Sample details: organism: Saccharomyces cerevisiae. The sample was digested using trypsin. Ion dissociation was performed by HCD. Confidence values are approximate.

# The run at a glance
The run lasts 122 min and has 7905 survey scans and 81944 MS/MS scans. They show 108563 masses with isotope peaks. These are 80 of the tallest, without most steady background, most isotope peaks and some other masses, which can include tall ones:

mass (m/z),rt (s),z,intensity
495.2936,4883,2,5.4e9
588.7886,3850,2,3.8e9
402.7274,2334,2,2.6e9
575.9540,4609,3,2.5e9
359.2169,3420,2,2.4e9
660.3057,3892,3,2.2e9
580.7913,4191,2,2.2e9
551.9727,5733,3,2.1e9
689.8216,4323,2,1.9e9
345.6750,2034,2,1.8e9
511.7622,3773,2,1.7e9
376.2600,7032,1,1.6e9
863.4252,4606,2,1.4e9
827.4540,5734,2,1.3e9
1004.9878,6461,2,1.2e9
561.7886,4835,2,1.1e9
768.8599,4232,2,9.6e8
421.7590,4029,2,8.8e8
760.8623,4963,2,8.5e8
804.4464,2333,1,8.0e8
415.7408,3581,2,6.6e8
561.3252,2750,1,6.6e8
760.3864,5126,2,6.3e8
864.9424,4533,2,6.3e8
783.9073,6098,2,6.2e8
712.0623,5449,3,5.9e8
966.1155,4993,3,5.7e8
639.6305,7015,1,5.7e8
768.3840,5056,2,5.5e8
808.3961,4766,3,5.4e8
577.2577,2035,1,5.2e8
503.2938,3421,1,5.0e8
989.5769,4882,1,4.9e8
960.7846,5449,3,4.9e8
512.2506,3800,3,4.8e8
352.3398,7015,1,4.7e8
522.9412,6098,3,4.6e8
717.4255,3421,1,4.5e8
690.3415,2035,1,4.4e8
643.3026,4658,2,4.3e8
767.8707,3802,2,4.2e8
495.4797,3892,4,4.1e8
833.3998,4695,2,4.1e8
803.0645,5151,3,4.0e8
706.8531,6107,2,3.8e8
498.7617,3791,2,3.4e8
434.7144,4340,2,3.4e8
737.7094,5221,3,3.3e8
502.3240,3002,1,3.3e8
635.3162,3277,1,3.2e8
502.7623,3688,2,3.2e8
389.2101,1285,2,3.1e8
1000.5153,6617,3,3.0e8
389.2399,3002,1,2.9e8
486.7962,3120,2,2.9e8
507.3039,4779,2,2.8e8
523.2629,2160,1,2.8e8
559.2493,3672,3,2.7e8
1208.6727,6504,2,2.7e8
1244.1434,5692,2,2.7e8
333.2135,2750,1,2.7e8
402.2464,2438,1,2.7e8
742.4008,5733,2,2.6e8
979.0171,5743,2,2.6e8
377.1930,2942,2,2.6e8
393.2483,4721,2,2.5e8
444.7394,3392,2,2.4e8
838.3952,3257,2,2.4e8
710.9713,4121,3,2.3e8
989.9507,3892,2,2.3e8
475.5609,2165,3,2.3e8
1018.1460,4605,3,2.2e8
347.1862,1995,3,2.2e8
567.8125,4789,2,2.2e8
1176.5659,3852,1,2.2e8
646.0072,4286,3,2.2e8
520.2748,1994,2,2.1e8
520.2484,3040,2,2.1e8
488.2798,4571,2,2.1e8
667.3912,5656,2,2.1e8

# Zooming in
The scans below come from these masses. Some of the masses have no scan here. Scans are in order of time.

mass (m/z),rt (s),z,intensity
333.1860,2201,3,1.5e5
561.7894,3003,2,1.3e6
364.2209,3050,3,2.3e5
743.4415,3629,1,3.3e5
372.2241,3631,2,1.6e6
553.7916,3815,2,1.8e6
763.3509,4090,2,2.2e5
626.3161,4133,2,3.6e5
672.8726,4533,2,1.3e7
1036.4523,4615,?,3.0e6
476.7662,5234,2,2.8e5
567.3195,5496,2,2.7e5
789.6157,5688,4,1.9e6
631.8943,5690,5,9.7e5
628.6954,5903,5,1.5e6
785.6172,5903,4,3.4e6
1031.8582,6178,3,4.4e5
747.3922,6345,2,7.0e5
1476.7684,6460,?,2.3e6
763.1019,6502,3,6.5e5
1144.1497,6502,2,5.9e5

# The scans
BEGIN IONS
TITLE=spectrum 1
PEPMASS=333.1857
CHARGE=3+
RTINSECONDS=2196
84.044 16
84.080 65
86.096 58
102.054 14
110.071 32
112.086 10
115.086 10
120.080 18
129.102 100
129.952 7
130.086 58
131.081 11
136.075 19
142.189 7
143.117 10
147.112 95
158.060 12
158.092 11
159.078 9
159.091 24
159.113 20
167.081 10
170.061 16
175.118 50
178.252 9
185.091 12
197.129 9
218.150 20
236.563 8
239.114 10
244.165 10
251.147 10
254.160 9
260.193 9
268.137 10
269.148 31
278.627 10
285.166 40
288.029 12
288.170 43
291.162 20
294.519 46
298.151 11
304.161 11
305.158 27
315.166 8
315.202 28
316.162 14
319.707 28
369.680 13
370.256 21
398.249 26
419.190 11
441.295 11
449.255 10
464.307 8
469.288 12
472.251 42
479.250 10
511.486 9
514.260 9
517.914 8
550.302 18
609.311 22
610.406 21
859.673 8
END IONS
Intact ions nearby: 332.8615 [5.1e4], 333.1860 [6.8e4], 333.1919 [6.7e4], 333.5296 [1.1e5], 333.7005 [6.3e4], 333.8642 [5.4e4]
Proposed sequence: TRVDHELK
Assignment confidence: 0.65
Not ruled out: none close
Explained peaks: y1-H2O+ at 129.10, y1+ at 147.11, immonium K-NH3 at 84.08, immonium L/I at 86.10, y1-NH3+ at 130.09, b4+ at 472.25, immonium H at 110.07, b5++ at 305.16, b5+ at 609.31, immonium E-H2O at 84.04, immonium E at 102.05, b6++ at 369.68, immonium R-NH3 at 112.09, y2+ at 260.19

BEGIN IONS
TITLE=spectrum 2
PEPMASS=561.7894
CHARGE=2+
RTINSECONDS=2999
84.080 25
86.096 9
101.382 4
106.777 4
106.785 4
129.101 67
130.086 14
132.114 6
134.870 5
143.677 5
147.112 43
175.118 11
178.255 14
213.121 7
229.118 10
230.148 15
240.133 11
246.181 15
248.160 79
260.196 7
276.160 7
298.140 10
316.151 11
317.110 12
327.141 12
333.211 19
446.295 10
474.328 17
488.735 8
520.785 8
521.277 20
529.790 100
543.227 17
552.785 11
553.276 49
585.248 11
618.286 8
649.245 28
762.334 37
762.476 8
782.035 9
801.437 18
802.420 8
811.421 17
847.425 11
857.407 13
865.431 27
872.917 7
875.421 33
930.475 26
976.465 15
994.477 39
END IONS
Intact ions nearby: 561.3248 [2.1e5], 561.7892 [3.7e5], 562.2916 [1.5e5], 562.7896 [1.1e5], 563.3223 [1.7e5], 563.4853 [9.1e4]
Proposed sequence: KEEM[Oxidation]DLITK
Assignment confidence: 0.99
Not ruled out: none close
Explained peaks: parent-CH4SO++ at 529.79, y2+ at 248.16, y1-H2O+ at 129.10, parent-NH3++ at 553.28, y1+ at 147.11, y8+ at 994.48, b6+ at 762.33, b7+ at 875.42, b5+ at 649.25, y7+ at 865.43, y8-CH4SO+ at 930.48, immonium K-NH3 at 84.08, y7-CH4SO+ at 801.44, b7-CH4SO+ at 811.42, y4+ at 474.33, b8+ at 976.47, a2+ at 230.15, y1-NH3+ at 130.09, b7-H2O+ at 857.41, parent-H2O++ at 552.79, y7-H2O+ at 847.43, b2-H2O+ at 240.13, b5-CH4SO+ at 585.25, int(DL) at 229.12, immonium L/I at 86.10, b8++ at 488.74

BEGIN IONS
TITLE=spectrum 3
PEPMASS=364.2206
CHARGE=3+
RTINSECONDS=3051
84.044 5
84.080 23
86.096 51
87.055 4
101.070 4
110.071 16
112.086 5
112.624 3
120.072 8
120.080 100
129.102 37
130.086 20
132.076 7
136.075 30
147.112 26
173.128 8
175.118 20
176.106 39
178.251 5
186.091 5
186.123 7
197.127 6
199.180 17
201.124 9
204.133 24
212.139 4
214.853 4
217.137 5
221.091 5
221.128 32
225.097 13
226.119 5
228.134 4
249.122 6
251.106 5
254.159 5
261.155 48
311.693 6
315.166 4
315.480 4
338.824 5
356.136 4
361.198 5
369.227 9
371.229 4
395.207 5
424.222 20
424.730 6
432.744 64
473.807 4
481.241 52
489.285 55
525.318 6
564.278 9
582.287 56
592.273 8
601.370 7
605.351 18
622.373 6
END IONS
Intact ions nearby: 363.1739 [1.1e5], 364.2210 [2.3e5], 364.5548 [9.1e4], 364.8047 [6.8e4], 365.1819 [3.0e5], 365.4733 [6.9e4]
Proposed sequence: LINQPRPPR
Assignment confidence: 0.90
Not ruled out: none close
Explained peaks: y7++ at 432.74, y8++ at 489.29, immonium L/I at 86.10, y7-NH3++ at 424.22, y1+ at 175.12, y5-NH3+ at 605.35, a2+ at 199.18, y3+ at 369.23, y4+ at 525.32, y5++ at 311.69, y5+ at 622.37, immonium R-NH3 at 112.09, immonium Q-NH3 at 84.04, y2-H2O+ at 254.16, immonium Q at 101.07, immonium N at 87.06

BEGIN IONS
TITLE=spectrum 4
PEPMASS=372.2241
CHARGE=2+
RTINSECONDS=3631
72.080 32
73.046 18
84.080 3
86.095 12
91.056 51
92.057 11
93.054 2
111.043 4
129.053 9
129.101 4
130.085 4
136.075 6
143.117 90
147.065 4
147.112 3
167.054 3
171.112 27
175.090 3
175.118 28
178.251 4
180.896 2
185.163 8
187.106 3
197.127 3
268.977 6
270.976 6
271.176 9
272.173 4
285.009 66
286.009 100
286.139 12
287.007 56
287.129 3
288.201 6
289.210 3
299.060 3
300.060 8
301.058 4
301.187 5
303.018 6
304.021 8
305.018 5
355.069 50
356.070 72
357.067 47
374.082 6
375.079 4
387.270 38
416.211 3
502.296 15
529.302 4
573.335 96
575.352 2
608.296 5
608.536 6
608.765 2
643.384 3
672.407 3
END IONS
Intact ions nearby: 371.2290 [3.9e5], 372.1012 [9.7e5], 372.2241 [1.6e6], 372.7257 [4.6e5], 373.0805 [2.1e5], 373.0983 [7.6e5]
Proposed sequence: AVADVIR
Assignment confidence: 0.99
Not ruled out: none close
Explained peaks: y5+ at 573.34, a2+ at 143.12, y3+ at 387.27, immonium V at 72.08, y1+ at 175.12, b2+ at 171.11, y4+ at 502.30, int(VAD) at 286.14, immonium L/I at 86.10, y2-NH3+ at 271.18, y2+ at 288.20, y6+ at 672.41

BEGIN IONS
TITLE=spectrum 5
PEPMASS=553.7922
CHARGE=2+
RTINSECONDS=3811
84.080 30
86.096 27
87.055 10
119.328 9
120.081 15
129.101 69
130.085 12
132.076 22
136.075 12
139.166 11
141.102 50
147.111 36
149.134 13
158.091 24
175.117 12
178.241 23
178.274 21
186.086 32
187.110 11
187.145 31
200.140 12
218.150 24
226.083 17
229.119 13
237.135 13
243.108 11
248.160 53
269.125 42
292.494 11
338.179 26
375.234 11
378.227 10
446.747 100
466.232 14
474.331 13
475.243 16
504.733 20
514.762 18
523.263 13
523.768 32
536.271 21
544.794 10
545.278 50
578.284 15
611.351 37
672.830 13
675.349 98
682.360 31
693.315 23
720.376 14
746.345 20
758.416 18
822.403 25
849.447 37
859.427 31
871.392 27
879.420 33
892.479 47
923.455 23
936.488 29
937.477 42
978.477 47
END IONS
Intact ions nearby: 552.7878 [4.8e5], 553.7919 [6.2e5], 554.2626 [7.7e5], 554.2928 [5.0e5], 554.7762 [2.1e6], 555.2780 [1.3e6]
Against scan 2, the neutral mass is about 15.99 Da lighter. Shared peaks include that scan's y1+, y2+ and y4+. Shifted by that mass: scan 2's b6+ to 746.35, b7+ to 859.43, y7+ to 849.45, y8+ to 978.48.
Proposed sequence: KEEMDLITK
Assignment confidence: 0.99
Not ruled out: none close
Explained peaks: y2+ at 248.16, parent-NH3++ at 545.28, y8+ at 978.48, y7+ at 849.45, y1+ at 147.11, b7+ at 859.43, immonium K-NH3 at 84.08, immonium L/I at 86.10, b6+ at 746.35, y4+ at 474.33, y1-NH3+ at 130.09, parent-H2O++ at 544.79

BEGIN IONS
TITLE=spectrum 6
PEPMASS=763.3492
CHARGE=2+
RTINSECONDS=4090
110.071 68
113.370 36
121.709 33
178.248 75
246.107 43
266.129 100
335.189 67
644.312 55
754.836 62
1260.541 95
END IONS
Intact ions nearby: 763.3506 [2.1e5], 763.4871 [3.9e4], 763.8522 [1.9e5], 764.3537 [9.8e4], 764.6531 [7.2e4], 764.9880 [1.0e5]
Proposed sequence: HQSNFVEFSDSTK
Assignment confidence: 0.60
Not ruled out: none close
Explained peaks: b2+ at 266.13, b11-H2O+ at 1260.54, immonium H at 110.07, y3+ at 335.19, parent-NH3++ at 754.84

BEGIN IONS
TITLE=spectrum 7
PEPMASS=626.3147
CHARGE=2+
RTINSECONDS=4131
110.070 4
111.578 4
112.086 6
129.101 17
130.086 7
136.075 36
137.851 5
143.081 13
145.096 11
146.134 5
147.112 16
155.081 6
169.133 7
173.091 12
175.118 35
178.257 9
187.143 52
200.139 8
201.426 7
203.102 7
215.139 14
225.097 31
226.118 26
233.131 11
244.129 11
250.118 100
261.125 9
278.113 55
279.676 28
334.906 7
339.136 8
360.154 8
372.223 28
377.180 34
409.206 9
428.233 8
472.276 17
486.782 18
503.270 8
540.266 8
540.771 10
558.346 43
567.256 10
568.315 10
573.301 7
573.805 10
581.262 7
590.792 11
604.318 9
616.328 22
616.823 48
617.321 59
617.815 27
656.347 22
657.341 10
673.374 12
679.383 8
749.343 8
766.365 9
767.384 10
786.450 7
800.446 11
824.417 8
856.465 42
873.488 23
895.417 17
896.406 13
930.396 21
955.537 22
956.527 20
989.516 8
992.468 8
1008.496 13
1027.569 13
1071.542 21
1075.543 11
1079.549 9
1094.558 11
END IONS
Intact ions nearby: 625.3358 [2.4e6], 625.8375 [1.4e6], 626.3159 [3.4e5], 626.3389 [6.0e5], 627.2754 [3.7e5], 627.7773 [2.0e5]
Proposed sequence: ATAIENKDFDK
Assignment confidence: 0.99
Not ruled out: none close
Explained peaks: b3-H2O+ at 226.12, y7+ at 895.42, y1-H2O+ at 129.10, y1+ at 147.11, y8+ at 1008.50, b2+ at 173.09, y10++ at 590.79, b3+ at 244.13, a2+ at 145.10, y9++ isotope at 540.77, y3+ at 409.21, y9+ at 1079.55, y6+ at 766.37, y6-NH3+ at 749.34, y9++ at 540.27, y1-NH3+ at 130.09, b2-H2O+ at 155.08

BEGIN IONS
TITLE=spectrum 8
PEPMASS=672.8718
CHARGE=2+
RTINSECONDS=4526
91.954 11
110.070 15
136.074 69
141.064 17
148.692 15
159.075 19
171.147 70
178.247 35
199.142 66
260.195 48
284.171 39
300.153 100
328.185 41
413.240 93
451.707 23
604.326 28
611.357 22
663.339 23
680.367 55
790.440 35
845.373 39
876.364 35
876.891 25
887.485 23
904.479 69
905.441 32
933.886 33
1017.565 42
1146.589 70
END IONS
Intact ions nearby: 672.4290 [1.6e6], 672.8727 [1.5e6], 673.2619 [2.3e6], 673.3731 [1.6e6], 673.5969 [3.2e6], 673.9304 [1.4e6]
Proposed sequence: VVELNSVNEITK
Assignment confidence: 0.90
Not ruled out: none close
Explained peaks: a2+ at 171.15, y10+ at 1146.59, y8+ at 904.48, b2+ at 199.14, y9+ at 1017.57, b3+ at 328.19, y7+ at 790.44, y5+ at 604.33

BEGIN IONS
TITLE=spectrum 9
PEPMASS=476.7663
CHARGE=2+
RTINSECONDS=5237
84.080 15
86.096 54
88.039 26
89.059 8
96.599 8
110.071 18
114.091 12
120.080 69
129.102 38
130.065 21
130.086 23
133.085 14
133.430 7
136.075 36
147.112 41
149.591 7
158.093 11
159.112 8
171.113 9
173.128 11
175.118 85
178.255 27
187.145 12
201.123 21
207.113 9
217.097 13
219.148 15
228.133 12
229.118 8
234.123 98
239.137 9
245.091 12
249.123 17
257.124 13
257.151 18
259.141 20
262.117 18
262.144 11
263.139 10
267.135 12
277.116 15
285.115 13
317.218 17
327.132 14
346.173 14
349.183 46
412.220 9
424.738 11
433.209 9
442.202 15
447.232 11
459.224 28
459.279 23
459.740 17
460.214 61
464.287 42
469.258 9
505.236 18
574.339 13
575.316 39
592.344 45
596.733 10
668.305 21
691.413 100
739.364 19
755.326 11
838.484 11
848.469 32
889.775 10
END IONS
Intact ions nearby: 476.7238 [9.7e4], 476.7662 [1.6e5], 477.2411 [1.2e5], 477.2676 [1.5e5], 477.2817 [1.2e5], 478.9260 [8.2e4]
Proposed sequence: NFVQFGLK
Assignment confidence: 0.99
Not ruled out: none close
Explained peaks: y6+ at 691.41, a2+ at 234.12, immonium F at 120.08, immonium L/I at 86.10, y5+ at 592.34, y4+ at 464.29, y1+ at 147.11, y5-NH3+ at 575.32, y1-H2O+ at 129.10, y1-NH3+ at 130.09, b2+ at 262.12, y3+ at 317.22, immonium K-NH3 at 84.08, b2-NH3+ at 245.09, y7+ at 838.48

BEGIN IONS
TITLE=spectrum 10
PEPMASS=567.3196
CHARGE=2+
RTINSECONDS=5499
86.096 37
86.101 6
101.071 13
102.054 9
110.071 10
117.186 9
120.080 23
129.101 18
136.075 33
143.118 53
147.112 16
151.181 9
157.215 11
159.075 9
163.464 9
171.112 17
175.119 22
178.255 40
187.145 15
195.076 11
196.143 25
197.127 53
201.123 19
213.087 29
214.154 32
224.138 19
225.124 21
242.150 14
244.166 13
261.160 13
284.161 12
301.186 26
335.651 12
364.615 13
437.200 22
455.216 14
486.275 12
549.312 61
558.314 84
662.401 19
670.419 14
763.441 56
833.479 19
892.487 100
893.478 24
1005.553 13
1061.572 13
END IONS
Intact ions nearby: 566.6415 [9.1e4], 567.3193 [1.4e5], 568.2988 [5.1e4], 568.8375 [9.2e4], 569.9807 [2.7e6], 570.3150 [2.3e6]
Proposed sequence: QIETINFLR
Assignment confidence: 0.98
Not ruled out: none close
Explained peaks: y7+ at 892.49, parent-H2O++ at 558.31, y4+ at 549.31, y6+ at 763.44, immonium L/I at 86.10, a2+ at 214.15, immonium F at 120.08, y1+ at 175.12, b2-NH3+ at 225.12, y5+ at 662.40, b2-H2O+ at 224.14, b2+ at 242.15, b4-NH3+ at 455.22, a1+ at 101.07, int(FL) at 261.16, immonium E at 102.05

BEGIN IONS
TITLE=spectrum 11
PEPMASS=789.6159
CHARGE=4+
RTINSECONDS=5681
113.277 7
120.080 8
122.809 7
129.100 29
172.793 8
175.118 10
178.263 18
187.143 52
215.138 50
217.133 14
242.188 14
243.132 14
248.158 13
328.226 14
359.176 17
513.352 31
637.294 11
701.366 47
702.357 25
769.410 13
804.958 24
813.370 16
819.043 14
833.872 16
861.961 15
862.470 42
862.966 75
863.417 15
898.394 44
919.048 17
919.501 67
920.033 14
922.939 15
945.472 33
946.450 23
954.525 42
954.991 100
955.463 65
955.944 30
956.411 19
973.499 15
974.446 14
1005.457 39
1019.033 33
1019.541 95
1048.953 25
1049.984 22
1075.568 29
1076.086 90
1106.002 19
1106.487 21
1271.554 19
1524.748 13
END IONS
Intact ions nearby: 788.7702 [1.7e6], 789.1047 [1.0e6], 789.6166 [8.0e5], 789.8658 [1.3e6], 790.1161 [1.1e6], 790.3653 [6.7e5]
Proposed sequence: LKDWSAPFNSTIEM[Oxidation]TFHESQEFHETK
Assignment confidence: 0.90
Not ruled out: none close
Explained peaks: b6+ at 701.37, y14++ at 898.39, y8+ at 1005.46, b8+ at 945.47, y17++ at 1048.95, y10+ at 1271.55, y18++ at 1106.00, y13++ at 833.87, y20+++ at 819.04, b2+ at 242.19, y2+ at 248.16, immonium F at 120.08

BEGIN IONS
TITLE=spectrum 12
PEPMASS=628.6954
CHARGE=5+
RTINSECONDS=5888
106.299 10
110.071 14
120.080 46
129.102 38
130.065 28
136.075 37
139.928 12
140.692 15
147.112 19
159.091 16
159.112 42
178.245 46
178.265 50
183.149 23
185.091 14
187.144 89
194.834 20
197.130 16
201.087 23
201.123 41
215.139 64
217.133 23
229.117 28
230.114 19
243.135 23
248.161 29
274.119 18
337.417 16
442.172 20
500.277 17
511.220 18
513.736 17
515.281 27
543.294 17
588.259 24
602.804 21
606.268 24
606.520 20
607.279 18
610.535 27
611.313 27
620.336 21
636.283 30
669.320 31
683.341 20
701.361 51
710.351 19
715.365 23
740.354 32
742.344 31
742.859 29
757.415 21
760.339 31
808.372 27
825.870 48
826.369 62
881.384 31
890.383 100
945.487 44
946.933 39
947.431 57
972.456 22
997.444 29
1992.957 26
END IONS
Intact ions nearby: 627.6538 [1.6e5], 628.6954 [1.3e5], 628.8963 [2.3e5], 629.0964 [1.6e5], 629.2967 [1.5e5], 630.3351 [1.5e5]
Against scan 11, this peptide measures about 15.99 Da lighter. Shared peaks include that scan's b6+, b8+ and y2+. Moved by the same mass, divided by the ion's charge: that scan's y13++ to 825.87, y14++ to 890.38.
Proposed sequence: LKDWSAPFNSTIEMTFHESQEFHETK
Assignment confidence: 0.90
Not ruled out: none close
Explained peaks: y14++ at 890.38, y13++ isotope at 826.37, y15++ isotope at 947.43, b6+ at 701.36, y13++ at 825.87, immonium F at 120.08, b8+ at 945.49, y15++ at 946.93, y1-H2O+ at 129.10, y14-H2O++ at 881.38, b17+++ at 669.32, y12++ at 760.34, y10++ at 636.28, y2+ at 248.16, y16++ at 997.44, b6-H2O+ at 683.34, y1+ at 147.11, b4+ at 543.29, immonium W at 159.09, immonium H at 110.07

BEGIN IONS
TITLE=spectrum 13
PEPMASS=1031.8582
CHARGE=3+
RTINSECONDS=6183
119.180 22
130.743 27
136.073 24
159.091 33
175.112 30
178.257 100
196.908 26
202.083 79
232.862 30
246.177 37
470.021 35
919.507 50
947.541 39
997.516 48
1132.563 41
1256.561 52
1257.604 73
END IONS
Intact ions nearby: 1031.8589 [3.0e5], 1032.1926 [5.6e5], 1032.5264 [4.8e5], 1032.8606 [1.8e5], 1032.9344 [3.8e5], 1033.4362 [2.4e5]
Proposed sequence: SNMTSTNQHVRPPPILTSPNDFLNWVK
Assignment confidence: 0.60
Not ruled out: none close
Explained peaks: b2+ at 202.08, b11+ at 1256.56, y17++ at 997.52, y9+ at 1132.56, y2+ at 246.18, immonium W at 159.09

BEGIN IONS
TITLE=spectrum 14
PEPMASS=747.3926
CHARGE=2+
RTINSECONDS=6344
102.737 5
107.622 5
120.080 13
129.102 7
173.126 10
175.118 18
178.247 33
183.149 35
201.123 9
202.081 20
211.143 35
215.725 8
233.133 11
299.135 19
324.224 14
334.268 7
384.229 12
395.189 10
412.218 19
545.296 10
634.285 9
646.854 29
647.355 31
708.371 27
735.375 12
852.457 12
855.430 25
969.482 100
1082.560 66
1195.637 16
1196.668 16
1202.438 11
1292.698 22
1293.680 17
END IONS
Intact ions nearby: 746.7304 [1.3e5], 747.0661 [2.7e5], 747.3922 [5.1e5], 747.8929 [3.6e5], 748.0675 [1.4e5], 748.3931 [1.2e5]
Proposed sequence: SNPLINFYQELR
Assignment confidence: 0.99
Not ruled out: none close
Explained peaks: y7+ at 969.48, y8+ at 1082.56, int(PL) at 211.14, int(PL-CO) at 183.15, y10++ isotope at 647.36, y10++ at 646.85, y5+ at 708.37, y6+ at 855.43, y10+ at 1292.70, b2+ at 202.08, b4+ at 412.22, b3+ at 299.14, y1+ at 175.12, y9+ at 1195.64, immonium F at 120.08, y4+ at 545.30, b4-NH3+ at 395.19

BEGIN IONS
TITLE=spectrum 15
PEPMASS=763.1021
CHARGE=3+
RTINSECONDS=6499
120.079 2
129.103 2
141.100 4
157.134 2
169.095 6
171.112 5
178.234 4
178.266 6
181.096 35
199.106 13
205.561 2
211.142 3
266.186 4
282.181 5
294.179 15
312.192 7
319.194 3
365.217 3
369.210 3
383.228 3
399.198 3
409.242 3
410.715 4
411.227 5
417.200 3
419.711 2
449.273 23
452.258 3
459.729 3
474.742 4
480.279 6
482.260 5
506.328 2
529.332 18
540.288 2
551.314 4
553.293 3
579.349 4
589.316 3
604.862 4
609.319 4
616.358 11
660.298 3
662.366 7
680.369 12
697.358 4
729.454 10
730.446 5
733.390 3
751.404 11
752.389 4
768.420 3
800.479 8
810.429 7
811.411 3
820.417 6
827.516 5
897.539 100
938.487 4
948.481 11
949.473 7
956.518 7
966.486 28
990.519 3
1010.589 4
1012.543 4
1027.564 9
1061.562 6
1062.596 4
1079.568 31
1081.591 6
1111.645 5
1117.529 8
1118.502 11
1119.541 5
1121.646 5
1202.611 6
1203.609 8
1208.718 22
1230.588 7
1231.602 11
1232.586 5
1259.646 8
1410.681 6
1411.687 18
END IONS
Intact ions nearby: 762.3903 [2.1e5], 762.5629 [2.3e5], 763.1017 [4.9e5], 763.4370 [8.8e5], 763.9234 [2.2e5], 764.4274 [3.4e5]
Proposed sequence: APTPLAEASQIPTIPALSPLTAK
Assignment confidence: 0.99
Not ruled out: none close
Explained peaks: y9+ at 897.54, int(PT-H2O) at 181.10, b11+ at 1079.57, b10+ at 966.49, y9++ at 449.27, y12+ at 1208.72, y5+ at 529.33, int(TPL-H2O) at 294.18, int(PT) at 199.11, b7+ at 680.37, b8+ at 751.40, b10-H2O+ at 948.48, y6+ at 616.36, y7+ at 729.45, b13-H2O+ at 1259.65, y8+ at 800.48, int(TPL) at 312.19, b10-NH3+ at 949.47, b9-H2O+ at 820.42, b11-H2O+ at 1061.56, b2+ at 169.10, b5+ at 480.28, int(PLA) at 282.18, int(PLAEA) at 482.26, y11+ at 1111.65, int(PT-CO) at 171.11, int(PALSPL) at 579.35, b6+ at 551.31, a10+ at 938.49, y12++ at 604.86, int(PTPLAE) at 609.32, a2+ at 141.10, int(PALS) at 369.21, int(PTPL) at 409.24, int(PL) at 211.14, y3+ at 319.19, b8-H2O+ at 733.39, int(TPLA) at 383.23, y1-H2O+ at 129.10

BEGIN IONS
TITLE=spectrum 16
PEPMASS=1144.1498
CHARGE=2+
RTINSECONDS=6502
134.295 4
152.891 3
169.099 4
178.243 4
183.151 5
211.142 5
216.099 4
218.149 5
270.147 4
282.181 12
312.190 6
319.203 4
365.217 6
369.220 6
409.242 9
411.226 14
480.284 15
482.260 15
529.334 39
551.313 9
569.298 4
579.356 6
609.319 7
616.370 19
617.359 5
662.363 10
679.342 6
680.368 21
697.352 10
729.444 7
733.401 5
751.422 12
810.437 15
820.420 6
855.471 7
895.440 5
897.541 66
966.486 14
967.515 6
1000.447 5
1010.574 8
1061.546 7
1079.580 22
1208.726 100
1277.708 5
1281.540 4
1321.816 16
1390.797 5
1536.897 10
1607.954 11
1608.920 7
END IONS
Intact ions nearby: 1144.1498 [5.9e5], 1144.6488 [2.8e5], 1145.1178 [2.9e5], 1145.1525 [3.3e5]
Same neutral mass as scan 15, in a different charge state and at about the same time. The peaks in common include that scan's b10+, b11+, y3+, y5+, y6+, y7+, y9+ and y12+.
Proposed sequence: APTPLAEASQIPTIPALSPLTAK
Assignment confidence: 0.99
Not ruled out: none close
Explained peaks: y12+ at 1208.73, y9+ at 897.54, y5+ at 529.33, b11+ at 1079.58, b7+ at 680.37, y6+ at 616.37, y13+ at 1321.82, b5+ at 480.28, int(PLAEA) at 482.26, b10+ at 966.49, int(PLAE) at 411.23, int(PLA) at 282.18, y16+ at 1607.95, y15+ at 1536.90, b7-H2O+ at 662.36, b6+ at 551.31, b11-H2O+ at 1061.55, y7+ at 729.44, b9-H2O+ at 820.42, int(PALSPL) at 579.36, b8-H2O+ at 733.40, y2+ at 218.15, b2+ at 169.10, b3+ at 270.15, y3+ at 319.20, int(PLAEAS) at 569.30, int(SQ) at 216.10

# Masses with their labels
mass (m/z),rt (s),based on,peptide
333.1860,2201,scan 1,TRVDHELK (uncertain)
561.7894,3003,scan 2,KEEM[Oxidation]DLITK
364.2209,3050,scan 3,LINQPRPPR
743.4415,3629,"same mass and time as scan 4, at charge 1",AVADVIR
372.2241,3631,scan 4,AVADVIR
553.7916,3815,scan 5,KEEMDLITK
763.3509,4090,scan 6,HQSNFVEFSDSTK (uncertain)
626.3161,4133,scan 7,ATAIENKDFDK
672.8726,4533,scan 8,VVELNSVNEITK
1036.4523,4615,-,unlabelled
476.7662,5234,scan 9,NFVQFGLK
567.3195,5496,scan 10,QIETINFLR
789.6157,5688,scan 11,LKDWSAPFNSTIEM[Oxidation]TFHESQEFHETK
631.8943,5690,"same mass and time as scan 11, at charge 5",LKDWSAPFNSTIEM[Oxidation]TFHESQEFHETK
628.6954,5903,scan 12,LKDWSAPFNSTIEMTFHESQEFHETK
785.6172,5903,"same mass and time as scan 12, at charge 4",LKDWSAPFNSTIEMTFHESQEFHETK
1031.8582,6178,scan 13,SNMTSTNQHVRPPPILTSPNDFLNWVK (uncertain)
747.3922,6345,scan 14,SNPLINFYQELR
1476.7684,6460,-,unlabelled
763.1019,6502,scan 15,APTPLAEASQIPTIPALSPLTAK
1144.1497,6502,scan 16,APTPLAEASQIPTIPALSPLTAK